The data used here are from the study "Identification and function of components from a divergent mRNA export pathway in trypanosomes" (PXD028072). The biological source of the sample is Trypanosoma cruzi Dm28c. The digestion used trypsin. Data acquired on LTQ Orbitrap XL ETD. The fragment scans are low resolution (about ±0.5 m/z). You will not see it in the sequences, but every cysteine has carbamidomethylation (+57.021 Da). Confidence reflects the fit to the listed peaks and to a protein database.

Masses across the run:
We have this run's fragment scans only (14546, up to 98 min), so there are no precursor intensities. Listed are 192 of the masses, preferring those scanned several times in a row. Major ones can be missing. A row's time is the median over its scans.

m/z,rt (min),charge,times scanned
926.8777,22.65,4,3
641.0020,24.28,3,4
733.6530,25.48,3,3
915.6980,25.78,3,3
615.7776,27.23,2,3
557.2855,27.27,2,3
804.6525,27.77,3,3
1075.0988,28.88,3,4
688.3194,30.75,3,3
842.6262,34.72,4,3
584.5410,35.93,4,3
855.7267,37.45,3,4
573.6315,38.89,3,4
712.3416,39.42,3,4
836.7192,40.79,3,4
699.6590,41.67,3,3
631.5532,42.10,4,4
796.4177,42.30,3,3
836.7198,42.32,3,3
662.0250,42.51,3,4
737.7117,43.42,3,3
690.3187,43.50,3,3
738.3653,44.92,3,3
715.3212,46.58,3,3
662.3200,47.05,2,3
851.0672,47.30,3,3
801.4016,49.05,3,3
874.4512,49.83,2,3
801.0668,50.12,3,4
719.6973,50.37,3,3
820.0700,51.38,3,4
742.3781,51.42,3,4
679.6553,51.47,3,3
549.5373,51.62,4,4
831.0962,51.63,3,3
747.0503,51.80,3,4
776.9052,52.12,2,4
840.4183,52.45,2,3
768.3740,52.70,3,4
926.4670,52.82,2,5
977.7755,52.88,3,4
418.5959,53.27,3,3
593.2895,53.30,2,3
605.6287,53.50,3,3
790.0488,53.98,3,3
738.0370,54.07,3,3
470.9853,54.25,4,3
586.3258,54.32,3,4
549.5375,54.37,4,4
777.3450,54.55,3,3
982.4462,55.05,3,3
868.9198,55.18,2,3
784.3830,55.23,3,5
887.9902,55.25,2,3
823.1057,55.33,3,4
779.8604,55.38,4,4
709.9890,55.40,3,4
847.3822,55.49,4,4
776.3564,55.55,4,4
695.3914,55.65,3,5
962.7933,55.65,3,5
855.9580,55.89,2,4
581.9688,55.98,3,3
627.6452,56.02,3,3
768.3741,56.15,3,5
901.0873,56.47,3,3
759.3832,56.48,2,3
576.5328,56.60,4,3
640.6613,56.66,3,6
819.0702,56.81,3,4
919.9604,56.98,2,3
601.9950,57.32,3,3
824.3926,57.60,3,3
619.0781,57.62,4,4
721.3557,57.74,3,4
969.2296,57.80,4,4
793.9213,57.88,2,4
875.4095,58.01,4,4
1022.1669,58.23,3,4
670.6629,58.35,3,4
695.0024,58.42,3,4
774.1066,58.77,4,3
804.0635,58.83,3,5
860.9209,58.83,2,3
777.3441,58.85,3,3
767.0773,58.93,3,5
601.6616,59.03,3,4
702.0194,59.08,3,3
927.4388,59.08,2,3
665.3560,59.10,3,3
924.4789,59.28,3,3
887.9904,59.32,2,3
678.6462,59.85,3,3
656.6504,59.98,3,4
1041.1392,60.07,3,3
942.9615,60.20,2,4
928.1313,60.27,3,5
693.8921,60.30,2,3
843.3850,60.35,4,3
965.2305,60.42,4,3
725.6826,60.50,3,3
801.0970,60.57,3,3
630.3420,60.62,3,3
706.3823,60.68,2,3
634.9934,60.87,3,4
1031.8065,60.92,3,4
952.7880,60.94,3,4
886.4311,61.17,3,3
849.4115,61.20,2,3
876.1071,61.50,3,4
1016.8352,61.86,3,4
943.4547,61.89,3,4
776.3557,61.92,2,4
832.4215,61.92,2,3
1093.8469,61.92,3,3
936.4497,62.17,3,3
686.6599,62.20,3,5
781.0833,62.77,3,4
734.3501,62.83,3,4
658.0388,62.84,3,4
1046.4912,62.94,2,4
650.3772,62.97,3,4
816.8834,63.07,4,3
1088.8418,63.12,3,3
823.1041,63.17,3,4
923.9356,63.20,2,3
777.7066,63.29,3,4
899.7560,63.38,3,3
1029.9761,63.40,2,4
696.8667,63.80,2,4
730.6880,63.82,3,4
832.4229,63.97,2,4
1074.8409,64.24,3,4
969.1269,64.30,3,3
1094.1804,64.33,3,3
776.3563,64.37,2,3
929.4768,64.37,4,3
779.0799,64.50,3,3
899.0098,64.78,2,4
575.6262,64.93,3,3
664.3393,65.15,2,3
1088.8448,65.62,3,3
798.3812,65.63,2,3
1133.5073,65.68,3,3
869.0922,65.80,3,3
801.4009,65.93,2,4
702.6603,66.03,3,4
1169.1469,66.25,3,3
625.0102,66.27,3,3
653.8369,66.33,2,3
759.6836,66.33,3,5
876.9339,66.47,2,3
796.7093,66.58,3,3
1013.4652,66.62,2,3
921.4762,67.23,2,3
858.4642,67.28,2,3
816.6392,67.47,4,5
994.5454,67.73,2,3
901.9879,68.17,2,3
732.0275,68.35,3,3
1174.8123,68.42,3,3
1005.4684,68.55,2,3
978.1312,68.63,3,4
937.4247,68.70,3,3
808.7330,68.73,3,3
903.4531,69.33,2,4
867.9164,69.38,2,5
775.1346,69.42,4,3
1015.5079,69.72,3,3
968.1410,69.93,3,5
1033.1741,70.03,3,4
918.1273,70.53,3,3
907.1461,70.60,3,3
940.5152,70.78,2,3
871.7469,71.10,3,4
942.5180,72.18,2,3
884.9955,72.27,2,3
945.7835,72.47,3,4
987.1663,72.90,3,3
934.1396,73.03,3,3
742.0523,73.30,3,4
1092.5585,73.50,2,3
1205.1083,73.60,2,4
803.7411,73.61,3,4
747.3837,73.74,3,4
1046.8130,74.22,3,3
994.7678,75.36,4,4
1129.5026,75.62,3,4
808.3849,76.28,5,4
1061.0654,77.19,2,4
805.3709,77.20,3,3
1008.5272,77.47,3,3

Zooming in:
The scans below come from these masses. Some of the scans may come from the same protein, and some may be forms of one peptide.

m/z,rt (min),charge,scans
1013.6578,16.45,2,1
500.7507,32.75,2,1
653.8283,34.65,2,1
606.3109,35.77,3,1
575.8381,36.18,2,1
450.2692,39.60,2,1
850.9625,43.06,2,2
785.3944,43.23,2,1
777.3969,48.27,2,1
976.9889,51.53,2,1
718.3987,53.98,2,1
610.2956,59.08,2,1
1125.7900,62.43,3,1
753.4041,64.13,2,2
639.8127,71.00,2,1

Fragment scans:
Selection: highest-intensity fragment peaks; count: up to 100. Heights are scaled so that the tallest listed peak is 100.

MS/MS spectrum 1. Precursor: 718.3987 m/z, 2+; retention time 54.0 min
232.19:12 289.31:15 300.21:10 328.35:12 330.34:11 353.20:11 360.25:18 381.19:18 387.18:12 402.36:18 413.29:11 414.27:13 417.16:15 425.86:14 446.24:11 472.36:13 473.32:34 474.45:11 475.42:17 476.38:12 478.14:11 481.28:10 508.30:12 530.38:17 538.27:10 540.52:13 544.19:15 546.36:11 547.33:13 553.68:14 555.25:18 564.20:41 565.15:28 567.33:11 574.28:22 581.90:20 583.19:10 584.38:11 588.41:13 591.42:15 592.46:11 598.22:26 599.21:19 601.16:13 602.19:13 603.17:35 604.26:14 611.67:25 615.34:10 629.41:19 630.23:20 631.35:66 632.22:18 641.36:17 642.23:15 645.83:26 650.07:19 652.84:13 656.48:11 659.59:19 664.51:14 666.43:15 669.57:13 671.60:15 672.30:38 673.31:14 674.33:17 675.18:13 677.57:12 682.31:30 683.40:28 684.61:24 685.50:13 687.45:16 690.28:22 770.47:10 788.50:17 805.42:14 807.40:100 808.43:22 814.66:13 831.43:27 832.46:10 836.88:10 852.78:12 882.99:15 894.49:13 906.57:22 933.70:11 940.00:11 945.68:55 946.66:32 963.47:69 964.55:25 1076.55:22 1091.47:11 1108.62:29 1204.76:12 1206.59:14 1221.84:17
Call: TLLYNLSGTALGGR - 95%
Source protein: ABC transporter (TCDM_03086, V5BPQ0)
Ion assignments: 232.19 [y2+]; 289.31 [y3+]; 402.36 [y4+]; 473.32 [y5+]; 574.28 [y6+]; 631.35 [y7+]; 831.43 [y9+]; 945.68 [y10+]; 1108.62 [y11+]; 328.35 [b3+]; 805.42 [b7+]; 963.47 [b9+]; 1204.76 [b12+]; 300.21 [a3+]; 474.45 [y5+ isotope]; 632.22 [y7+ isotope]; 832.46 [y9+ isotope]; 946.66 [y10+ isotope]; 964.55 [b9+ isotope]

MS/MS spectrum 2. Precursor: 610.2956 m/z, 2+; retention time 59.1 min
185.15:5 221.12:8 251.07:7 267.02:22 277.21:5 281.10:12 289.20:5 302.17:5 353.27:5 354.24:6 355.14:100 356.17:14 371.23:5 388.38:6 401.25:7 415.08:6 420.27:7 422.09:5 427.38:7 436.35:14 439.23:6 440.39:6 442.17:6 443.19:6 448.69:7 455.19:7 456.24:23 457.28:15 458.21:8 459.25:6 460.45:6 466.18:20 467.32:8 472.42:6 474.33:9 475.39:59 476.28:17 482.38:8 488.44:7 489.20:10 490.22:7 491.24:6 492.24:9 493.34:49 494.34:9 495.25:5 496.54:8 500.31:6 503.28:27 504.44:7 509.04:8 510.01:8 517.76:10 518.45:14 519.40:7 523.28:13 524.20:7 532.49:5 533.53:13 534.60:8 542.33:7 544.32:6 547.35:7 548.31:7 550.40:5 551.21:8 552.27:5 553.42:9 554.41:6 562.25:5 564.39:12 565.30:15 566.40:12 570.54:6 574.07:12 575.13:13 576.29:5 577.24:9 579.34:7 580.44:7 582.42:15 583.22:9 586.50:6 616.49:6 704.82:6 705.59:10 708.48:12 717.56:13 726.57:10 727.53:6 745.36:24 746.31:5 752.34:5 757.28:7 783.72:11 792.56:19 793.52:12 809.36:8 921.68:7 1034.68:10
Call: (pyro)-QDEFLESQLK - 90%
Source protein: ABC transporter (TCDM_03086, V5BPQ0)
Ion assignments: 388.38 [y3+]; 475.39 [y4+]; 717.56 [y6+]; 356.17 [b3+]; 503.28 [b4+]; 616.49 [b5+]; 745.36 [b6+]; 586.50 [y5-H2O+]; 476.28 [y4+ isotope]; 504.44 [b4+ isotope]; 746.31 [b6+ isotope]

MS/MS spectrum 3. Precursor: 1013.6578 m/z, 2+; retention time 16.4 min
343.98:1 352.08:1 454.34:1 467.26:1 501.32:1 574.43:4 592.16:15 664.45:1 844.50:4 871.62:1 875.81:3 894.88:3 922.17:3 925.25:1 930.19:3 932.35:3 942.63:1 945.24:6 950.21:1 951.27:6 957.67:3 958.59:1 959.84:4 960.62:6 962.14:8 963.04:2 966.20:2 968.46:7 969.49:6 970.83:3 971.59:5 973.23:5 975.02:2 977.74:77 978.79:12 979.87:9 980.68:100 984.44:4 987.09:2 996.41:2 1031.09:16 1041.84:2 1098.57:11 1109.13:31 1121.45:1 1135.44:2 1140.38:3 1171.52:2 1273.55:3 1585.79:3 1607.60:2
Call: none found

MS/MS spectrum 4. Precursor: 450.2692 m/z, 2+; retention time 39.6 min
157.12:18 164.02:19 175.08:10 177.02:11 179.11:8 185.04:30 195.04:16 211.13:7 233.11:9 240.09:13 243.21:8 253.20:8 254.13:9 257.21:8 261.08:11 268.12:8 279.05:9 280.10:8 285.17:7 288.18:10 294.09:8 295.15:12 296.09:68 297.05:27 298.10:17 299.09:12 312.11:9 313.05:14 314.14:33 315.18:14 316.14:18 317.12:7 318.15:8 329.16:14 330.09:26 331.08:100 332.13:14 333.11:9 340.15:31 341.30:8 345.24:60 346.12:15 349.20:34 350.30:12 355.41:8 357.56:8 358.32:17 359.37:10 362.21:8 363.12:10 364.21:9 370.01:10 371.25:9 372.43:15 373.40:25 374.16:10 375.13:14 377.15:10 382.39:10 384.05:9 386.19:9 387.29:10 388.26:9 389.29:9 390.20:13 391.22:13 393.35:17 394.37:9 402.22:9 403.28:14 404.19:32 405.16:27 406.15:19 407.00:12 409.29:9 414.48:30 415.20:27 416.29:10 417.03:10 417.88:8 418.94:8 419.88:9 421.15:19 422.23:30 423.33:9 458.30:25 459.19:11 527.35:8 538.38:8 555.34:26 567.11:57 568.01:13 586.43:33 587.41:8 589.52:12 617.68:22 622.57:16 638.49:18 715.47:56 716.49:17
Call: ALEQLGLR - 99%
Source protein: Retrotransposon hot spot protein (RHS) (TCDM_11859, V5AZD5)
Ion assignments: 175.08 [y1+]; 288.18 [y2+]; 345.24 [y3+]; 458.30 [y4+]; 586.43 [y5+]; 715.47 [y6+]; 185.04 [b2+]; 314.14 [b3+]; 555.34 [b5+]; 296.09 [b3-H2O+]; 527.35 [a5+]; 157.12 [a2+ or y1-H2O+]; 587.41 [y5+ isotope]; 716.49 [y6+ isotope]

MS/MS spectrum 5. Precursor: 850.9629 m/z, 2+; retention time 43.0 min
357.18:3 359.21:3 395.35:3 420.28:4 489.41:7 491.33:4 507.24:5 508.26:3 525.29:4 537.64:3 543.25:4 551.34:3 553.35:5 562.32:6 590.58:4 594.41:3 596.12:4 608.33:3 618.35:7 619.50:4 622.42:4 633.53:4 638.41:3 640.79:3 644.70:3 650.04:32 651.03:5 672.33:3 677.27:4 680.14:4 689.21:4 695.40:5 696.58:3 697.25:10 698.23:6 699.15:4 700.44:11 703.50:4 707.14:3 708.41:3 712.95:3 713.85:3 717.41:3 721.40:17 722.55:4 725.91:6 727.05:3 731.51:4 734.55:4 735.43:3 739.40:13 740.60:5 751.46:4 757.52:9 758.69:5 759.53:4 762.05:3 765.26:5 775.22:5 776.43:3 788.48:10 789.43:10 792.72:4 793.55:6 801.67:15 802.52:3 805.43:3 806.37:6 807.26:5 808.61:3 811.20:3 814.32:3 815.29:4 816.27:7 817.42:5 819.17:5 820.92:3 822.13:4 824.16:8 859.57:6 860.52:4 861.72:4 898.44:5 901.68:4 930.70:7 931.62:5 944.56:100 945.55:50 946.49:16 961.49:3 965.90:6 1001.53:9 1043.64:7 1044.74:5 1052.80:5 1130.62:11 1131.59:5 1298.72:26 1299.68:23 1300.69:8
Call: LTSTPASVPLTAAASTGR - 99%
Source protein: DM10 domain-containing protein (TCDM_07493, V5B9U3)
Ion assignments: 420.28 [y4+]; 491.33 [y5+]; 562.32 [y6+]; 734.55 [y8+]; 944.56 [y10+]; 1043.64 [y11+]; 1130.62 [y12+]; 1298.72 [y14+]; 650.04 [y14++]; 700.44 [y15++]; 757.52 [b8+]; 717.41 [y8-NH3+]; 553.35 [b6-H2O+]; 739.40 [b8-H2O+]; 758.69 [b8+ isotope]; 945.55 [y10+ isotope]; 1044.74 [y11+ isotope]; 1131.59 [y12+ isotope]; 1299.68 [y14+ isotope]

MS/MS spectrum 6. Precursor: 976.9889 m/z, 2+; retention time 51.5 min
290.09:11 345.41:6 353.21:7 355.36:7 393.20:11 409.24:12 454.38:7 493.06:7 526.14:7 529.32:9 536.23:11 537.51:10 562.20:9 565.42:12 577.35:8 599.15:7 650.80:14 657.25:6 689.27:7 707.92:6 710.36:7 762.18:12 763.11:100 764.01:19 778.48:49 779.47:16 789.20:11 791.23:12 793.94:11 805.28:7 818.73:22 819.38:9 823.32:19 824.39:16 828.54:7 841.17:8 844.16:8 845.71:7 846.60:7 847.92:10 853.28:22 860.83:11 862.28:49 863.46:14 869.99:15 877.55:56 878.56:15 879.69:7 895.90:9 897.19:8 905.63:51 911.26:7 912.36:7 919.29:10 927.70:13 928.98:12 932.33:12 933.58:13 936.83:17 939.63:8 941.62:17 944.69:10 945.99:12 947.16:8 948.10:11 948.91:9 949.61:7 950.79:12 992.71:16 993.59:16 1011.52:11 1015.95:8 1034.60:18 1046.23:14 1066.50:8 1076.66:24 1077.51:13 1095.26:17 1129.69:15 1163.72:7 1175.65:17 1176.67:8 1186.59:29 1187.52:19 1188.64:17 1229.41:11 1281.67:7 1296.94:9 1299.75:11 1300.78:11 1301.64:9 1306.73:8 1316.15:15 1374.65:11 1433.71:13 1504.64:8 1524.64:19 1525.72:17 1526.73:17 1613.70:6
Call: (ac)-TSPTPGALGHDVPTEYIR - 99%
Source protein: DM10 domain-containing protein (TCDM_07493, V5B9U3)
Ion assignments: 778.48 [y6+]; 877.55 [y7+]; 992.71 [y8+]; 1129.69 [y9+]; 1186.59 [y10+]; 1299.75 [y11+]; 763.11 [y14++]; 862.28 [y16++]; 905.63 [y17++]; 526.14 [b5+]; 1076.66 [b11+]; 1175.65 [b12+]; 1281.67 [y11-H2O+]; 565.42 [b6-H2O+ or y9++]; 779.47 [y6+ isotope]; 878.56 [y7+ isotope]; 1077.51 [b11+ isotope]; 1176.67 [b12+ isotope]; 1187.52 [y10+ isotope]; 1300.78 [y11+ isotope]

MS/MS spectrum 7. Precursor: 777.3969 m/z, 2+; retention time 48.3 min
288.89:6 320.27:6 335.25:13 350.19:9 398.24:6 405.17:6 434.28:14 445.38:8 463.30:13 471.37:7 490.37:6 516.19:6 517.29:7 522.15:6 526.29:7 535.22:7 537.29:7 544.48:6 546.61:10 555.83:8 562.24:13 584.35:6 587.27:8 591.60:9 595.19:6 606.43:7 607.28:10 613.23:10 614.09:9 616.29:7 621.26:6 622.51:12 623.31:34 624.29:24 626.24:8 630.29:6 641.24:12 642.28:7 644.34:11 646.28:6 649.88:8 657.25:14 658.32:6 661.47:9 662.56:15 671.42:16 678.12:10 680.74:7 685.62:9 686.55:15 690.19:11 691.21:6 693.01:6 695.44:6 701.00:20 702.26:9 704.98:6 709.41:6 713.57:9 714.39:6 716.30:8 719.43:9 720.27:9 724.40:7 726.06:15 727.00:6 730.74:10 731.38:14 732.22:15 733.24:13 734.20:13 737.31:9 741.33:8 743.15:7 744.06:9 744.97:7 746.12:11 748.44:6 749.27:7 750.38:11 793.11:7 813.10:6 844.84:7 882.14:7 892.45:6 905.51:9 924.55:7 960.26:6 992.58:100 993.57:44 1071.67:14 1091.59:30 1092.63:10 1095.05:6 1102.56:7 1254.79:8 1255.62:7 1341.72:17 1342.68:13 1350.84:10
Call: LVSYVSQDDIVMGK - 99%
Source protein: ABC transporter (TCDM_03086, V5BPQ0)
Ion assignments: 335.25 [y3+]; 434.28 [y4+]; 905.51 [y8+]; 992.58 [y9+]; 1091.59 [y10+]; 546.61 [y10++]; 1254.79 [y11+]; 1341.72 [y12+]; 671.42 [y12++]; 463.30 [b4+]; 562.24 [b5+]; 892.45 [b8+]; 1350.84 [b12+]; 445.38 [b4-H2O+]; 544.48 [b5-H2O+]; 1102.56 [b10-H2O+]; 662.56 [y6+ or y12-H2O++]; 993.57 [y9+ isotope]; 1092.63 [y10+ isotope]; 1255.62 [y11+ isotope]; 1342.68 [y12+ isotope]

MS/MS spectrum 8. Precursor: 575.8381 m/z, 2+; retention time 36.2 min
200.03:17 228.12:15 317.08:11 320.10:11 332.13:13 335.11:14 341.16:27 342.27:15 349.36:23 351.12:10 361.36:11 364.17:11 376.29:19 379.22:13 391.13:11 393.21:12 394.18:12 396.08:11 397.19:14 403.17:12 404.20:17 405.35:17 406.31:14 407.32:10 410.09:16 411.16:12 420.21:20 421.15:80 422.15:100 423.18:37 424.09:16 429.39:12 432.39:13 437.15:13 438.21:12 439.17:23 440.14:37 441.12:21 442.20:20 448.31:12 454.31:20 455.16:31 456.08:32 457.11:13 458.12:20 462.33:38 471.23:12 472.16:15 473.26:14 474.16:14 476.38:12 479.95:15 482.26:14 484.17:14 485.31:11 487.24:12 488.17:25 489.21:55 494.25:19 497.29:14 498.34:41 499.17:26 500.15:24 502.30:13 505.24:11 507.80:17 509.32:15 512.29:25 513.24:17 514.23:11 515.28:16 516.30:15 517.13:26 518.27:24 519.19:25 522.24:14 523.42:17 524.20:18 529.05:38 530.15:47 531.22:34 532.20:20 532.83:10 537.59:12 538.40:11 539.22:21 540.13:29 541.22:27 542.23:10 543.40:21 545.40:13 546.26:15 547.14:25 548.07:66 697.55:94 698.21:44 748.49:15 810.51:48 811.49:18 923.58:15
Call: NLIIHAISNR - 98%
Source protein: ATP-dependent RNA helicase (TCDM_04530, V5BGH6)
Ion assignments: 376.29 [y3+]; 489.21 [y4+]; 697.55 [y6+]; 810.51 [y7+]; 923.58 [y8+]; 462.33 [y8++]; 228.12 [b2+]; 341.16 [b3+]; 454.31 [b4+]; 811.49 [y7+ isotope]

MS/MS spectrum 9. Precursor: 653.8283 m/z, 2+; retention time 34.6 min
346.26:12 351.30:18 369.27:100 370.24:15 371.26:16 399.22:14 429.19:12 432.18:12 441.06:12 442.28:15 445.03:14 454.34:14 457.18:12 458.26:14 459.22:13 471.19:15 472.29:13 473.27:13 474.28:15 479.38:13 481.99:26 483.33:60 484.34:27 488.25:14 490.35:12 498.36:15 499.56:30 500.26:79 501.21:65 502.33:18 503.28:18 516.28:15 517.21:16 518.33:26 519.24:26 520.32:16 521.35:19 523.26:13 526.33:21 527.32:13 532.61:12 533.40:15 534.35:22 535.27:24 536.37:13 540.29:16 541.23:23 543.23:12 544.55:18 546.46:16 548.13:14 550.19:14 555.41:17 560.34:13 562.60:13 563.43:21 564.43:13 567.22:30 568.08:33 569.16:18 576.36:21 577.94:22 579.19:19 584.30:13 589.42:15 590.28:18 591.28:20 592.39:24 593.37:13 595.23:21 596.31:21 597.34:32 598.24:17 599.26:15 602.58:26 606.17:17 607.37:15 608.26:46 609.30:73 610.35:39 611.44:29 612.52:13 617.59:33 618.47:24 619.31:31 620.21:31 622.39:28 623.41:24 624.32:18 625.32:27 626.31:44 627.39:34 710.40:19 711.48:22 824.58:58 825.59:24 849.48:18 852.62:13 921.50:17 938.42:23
Call: (pyro)-QQSQAANINPPR - 99%
Source protein: ATP-dependent RNA helicase (TCDM_04530, V5BGH6)
Ion assignments: 369.27 [y3+]; 483.33 [y4+]; 596.31 [y5+]; 710.40 [y6+]; 852.62 [y8+]; 526.33 [b5+]; 597.34 [b6+]; 711.48 [b7+]; 824.58 [b8+]; 938.42 [b9+]; 370.24 [y3+ isotope]; 484.34 [y4+ isotope]; 598.24 [b6+ isotope]; 825.59 [b8+ isotope]

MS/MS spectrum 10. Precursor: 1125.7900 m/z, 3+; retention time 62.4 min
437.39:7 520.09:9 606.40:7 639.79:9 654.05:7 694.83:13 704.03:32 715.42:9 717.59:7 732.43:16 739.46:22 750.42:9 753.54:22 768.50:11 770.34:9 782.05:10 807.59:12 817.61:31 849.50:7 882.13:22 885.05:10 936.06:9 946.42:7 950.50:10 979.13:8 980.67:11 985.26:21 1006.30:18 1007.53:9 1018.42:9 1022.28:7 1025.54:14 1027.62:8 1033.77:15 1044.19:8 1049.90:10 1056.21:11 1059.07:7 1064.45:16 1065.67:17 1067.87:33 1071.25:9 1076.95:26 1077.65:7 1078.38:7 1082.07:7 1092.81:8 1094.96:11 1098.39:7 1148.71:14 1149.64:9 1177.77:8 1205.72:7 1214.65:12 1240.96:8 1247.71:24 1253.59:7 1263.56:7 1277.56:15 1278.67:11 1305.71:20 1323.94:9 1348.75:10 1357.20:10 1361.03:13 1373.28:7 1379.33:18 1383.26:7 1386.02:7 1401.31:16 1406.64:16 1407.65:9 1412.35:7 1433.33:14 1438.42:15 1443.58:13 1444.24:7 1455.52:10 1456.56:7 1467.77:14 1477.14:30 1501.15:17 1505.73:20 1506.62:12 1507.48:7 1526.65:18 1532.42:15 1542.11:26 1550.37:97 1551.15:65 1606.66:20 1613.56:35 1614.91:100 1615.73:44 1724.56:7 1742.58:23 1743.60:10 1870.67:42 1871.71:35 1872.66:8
Call: no peptide assigned

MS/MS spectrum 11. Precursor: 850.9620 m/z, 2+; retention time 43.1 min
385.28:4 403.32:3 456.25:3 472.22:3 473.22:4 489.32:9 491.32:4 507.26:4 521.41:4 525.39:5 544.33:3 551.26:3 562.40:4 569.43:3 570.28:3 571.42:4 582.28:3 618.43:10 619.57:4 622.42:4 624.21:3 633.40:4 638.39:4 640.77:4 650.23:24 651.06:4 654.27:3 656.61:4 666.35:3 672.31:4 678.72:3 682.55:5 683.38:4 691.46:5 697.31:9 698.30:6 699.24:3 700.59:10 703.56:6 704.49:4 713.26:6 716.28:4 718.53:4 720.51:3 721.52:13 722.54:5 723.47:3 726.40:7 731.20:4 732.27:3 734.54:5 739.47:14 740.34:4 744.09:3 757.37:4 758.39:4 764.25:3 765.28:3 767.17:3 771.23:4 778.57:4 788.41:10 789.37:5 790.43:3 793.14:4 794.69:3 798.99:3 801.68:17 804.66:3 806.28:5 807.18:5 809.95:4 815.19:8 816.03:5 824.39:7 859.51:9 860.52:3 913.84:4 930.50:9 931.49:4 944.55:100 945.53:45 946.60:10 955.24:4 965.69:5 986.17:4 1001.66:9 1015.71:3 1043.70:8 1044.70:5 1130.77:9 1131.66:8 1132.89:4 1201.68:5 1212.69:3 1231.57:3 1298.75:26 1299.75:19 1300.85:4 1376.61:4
Same precursor as scan 5 and at about the same time. Recurring here: that scan's y6+, y8+, y10+, y11+, y12+, y14+, y14++ and y15++.
Call: LTSTPASVPLTAAASTGR - 99%
Source protein: DM10 domain-containing protein (TCDM_07493, V5B9U3)
Ion assignments: 491.32 [y5+]; 562.40 [y6+]; 633.40 [y7+]; 734.54 [y8+]; 944.55 [y10+]; 1043.70 [y11+]; 1130.77 [y12+]; 1201.68 [y13+]; 1298.75 [y14+]; 650.23 [y14++]; 700.59 [y15++]; 571.42 [b6+]; 757.37 [b8+]; 544.33 [y6-H2O+]; 385.28 [b4-H2O+]; 739.47 [b8-H2O+]; 740.34 [b8-H2O+ isotope]; 945.53 [y10+ isotope]; 1044.70 [y11+ isotope]; 1299.75 [y14+ isotope]

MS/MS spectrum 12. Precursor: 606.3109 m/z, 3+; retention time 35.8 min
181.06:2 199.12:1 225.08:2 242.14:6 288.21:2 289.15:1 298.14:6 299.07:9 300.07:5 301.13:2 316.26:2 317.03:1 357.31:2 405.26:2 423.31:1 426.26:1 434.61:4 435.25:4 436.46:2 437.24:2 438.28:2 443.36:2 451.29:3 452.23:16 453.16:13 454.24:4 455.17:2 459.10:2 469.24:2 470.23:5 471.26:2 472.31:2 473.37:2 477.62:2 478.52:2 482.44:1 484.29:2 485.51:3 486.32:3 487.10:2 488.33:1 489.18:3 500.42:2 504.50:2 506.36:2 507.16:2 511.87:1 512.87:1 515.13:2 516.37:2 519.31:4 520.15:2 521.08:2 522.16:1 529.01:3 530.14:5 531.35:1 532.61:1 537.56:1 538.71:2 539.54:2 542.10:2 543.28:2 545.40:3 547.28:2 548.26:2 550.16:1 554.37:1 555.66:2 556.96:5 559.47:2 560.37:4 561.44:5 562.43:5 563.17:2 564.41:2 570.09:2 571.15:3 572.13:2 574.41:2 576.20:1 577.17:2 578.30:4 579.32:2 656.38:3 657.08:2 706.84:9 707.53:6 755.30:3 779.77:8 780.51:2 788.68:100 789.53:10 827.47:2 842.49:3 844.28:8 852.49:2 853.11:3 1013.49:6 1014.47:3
Call: LQYTINELSSNQHAAK - 99%
Source protein: ATP-dependent RNA helicase (TCDM_04530, V5BGH6)
Ion assignments: 755.30 [y7+]; 842.49 [y8+]; 656.38 [y12++]; 706.84 [y13++]; 788.68 [y14++]; 852.49 [y15++]; 242.14 [b2+]; 225.08 [b2-NH3+]; 779.77 [y14-H2O++ or y14-NH3++]; 844.28 [b7-H2O+ or y15-NH3++]

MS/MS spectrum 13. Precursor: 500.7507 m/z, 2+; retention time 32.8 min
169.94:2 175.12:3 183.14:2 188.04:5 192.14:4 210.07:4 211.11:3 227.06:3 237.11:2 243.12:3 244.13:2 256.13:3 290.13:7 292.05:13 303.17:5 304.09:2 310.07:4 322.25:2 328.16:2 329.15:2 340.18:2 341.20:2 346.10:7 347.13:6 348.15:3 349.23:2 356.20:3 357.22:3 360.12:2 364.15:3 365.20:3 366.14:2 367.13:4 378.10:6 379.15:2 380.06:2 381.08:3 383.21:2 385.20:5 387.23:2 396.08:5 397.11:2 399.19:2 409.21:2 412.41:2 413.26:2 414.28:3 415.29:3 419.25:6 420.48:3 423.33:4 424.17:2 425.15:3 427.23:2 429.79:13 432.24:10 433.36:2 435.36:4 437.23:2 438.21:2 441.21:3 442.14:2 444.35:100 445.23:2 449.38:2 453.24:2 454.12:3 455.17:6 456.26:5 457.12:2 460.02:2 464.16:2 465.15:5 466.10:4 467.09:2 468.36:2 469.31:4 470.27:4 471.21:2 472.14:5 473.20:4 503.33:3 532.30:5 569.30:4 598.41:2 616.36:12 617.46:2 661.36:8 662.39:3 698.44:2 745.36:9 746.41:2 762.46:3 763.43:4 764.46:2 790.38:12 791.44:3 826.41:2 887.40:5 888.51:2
Call: LPEELEDR - 99%
Source protein: Reiske iron-sulfur protein (TCDM_03402, V5DKE1)
Ion assignments: 175.12 [y1+]; 290.13 [y2+]; 419.25 [y3+]; 532.30 [y4+]; 661.36 [y5+]; 790.38 [y6+]; 887.40 [y7+]; 444.35 [y7++]; 340.18 [b3+]; 469.31 [b4+]; 826.41 [b7+]; 662.39 [y5+ isotope]; 791.44 [y6+ isotope]; 888.51 [y7+ isotope]

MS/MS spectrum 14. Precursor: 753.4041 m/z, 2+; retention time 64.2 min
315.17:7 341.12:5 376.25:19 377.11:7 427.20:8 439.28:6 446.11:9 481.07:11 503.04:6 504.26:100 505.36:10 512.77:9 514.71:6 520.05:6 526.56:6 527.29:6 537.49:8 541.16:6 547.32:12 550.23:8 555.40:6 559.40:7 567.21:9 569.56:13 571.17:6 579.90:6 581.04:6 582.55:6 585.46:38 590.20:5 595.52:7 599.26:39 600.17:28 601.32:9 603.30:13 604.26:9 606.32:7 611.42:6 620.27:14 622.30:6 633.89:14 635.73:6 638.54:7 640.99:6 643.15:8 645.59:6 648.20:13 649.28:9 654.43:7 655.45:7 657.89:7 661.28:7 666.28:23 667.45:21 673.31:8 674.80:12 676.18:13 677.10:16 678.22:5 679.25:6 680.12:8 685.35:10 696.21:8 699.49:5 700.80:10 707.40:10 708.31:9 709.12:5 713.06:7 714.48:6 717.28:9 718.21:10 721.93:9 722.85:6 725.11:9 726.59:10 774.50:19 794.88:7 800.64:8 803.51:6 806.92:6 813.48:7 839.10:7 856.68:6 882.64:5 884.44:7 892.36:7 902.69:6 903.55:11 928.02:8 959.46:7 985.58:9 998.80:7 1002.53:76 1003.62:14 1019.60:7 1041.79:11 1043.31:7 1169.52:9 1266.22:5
Call: (pyro)-QGPAPLNLEVPPYK - 90%
Source protein: Reiske iron-sulfur protein (TCDM_03402, V5DKE1)
Ion assignments: 504.26 [y4+]; 603.30 [y5+]; 959.46 [y8+]; 1169.52 [y10+]; 547.32 [b6+]; 661.28 [b7+]; 774.50 [b8+]; 903.55 [b9+]; 1002.53 [b10+]; 714.48 [y6-H2O+]; 985.58 [b10-NH3+]; 585.46 [y10++ or y5-H2O+]; 505.36 [y4+ isotope]; 1003.62 [b10+ isotope]

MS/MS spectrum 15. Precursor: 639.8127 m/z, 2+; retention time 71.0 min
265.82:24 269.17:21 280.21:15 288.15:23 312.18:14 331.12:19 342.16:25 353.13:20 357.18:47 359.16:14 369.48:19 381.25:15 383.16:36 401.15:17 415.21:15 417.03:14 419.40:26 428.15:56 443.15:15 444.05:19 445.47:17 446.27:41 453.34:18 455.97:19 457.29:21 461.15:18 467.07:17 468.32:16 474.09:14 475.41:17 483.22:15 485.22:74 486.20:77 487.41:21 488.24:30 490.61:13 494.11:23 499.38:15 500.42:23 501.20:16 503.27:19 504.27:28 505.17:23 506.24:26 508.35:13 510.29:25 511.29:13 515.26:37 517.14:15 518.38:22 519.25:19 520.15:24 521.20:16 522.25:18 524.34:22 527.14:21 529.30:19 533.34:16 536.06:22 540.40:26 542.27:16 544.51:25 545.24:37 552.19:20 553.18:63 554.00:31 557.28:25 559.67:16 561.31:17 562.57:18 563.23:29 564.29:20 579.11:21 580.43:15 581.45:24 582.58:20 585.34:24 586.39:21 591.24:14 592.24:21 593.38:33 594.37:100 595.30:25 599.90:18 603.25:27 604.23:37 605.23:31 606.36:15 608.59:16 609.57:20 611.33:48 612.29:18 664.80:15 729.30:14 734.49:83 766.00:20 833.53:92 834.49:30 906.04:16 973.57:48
Call: (ac)-MNSAVDSLLMR - 98%
Source protein: ATP-dependent RNA helicase (TCDM_04530, V5BGH6)
Ion assignments: 419.40 [y3+]; 734.49 [y6+]; 833.53 [y7+]; 288.15 [b2+]; 446.27 [b4+]; 545.24 [b5+]; 973.57 [b9+]; 357.18 [b3-H2O+]; 428.15 [b4-H2O+]; 834.49 [y7+ isotope]

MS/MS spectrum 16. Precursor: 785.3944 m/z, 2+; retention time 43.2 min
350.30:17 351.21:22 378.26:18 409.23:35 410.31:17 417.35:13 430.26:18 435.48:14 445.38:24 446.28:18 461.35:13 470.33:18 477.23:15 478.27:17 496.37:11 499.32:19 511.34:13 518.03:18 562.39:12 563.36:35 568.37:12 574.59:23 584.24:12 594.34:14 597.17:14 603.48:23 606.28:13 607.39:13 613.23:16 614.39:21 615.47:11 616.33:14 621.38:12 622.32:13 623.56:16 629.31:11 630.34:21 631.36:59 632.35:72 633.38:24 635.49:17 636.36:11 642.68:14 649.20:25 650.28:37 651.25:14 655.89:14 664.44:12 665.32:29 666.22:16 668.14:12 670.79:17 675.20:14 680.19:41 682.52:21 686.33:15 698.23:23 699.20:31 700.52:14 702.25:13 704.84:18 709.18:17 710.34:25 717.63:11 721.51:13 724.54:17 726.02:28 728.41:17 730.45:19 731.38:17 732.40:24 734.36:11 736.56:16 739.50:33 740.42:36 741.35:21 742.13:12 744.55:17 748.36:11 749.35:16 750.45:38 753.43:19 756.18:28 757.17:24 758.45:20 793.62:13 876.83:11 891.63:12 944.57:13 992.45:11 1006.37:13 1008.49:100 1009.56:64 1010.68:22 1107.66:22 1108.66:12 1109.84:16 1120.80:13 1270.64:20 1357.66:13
Relative to scan 7, this peptide measures about 16.00 Da heavier. Shared peaks include scan 7's b5+. Moved by the same mass: scan 7's y3+ to 351.21, y9+ to 1008.49, y10+ to 1107.66, y11+ to 1270.64, y12+ to 1357.66.
Call: LVSYVSQDDIVM(ox)GK - 99%
Source protein: ABC transporter (TCDM_03086, V5BPQ0)
Ion assignments: 351.21 [y3+]; 563.36 [y5+]; 1008.49 [y9+]; 1107.66 [y10+]; 1270.64 [y11+]; 1357.66 [y12+]; 562.39 [b5+]; 649.20 [b6+]; 445.38 [b4-H2O+]; 631.36 [b6-H2O+]; 621.38 [a6+]; 1009.56 [y9+ isotope]; 1108.66 [y10+ isotope]

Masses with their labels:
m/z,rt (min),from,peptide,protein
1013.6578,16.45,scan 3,unlabelled,-
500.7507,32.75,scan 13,LPEELEDR,Reiske iron-sulfur protein (V5DKE1)
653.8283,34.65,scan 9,(pyro)-QQSQAANINPPR,ATP-dependent RNA helicase (V5BGH6)
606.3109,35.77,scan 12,LQYTINELSSNQHAAK,ATP-dependent RNA helicase (V5BGH6)
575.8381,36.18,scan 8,NLIIHAISNR,ATP-dependent RNA helicase (V5BGH6)
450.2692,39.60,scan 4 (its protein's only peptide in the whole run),ALEQLGLR,Retrotransposon hot spot protein (RHS) (V5AZD5) (rests on one peptide)
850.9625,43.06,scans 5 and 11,LTSTPASVPLTAAASTGR,DM10 domain-containing protein (V5B9U3)
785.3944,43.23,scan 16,LVSYVSQDDIVM(ox)GK,ABC transporter (V5BPQ0)
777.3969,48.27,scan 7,LVSYVSQDDIVMGK,ABC transporter (V5BPQ0)
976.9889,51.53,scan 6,(ac)-TSPTPGALGHDVPTEYIR,DM10 domain-containing protein (V5B9U3)
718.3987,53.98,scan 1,TLLYNLSGTALGGR,ABC transporter (V5BPQ0)
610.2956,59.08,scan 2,(pyro)-QDEFLESQLK,ABC transporter (V5BPQ0)
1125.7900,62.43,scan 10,unlabelled,-
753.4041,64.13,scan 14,(pyro)-QGPAPLNLEVPPYK,Reiske iron-sulfur protein (V5DKE1)
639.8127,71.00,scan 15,(ac)-MNSAVDSLLMR,ATP-dependent RNA helicase (V5BGH6)

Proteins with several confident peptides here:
- Scans 1, 2, 7 and 16: 3 peptides of ABC transporter (TCDM_03086, V5BPQ0). These scans cover residues 47-60, 108-121 and 325-334 of its 700 residues.
- Scans 5, 6 and 11: 2 peptides of DM10 domain-containing protein (TCDM_07493, V5B9U3). These scans cover residues 2-19 and 419-436 of its 530 residues.
- Scans 8, 9, 12 and 15: 4 peptides of ATP-dependent RNA helicase (TCDM_04530, V5BGH6). These scans cover residues 1-11, 51-60, 67-78 and 258-273 of its 517 residues.
- Scans 13 and 14: 2 peptides of Reiske iron-sulfur protein (TCDM_03402, V5DKE1). These scans cover residues 122-129 and 272-285 of its 297 residues.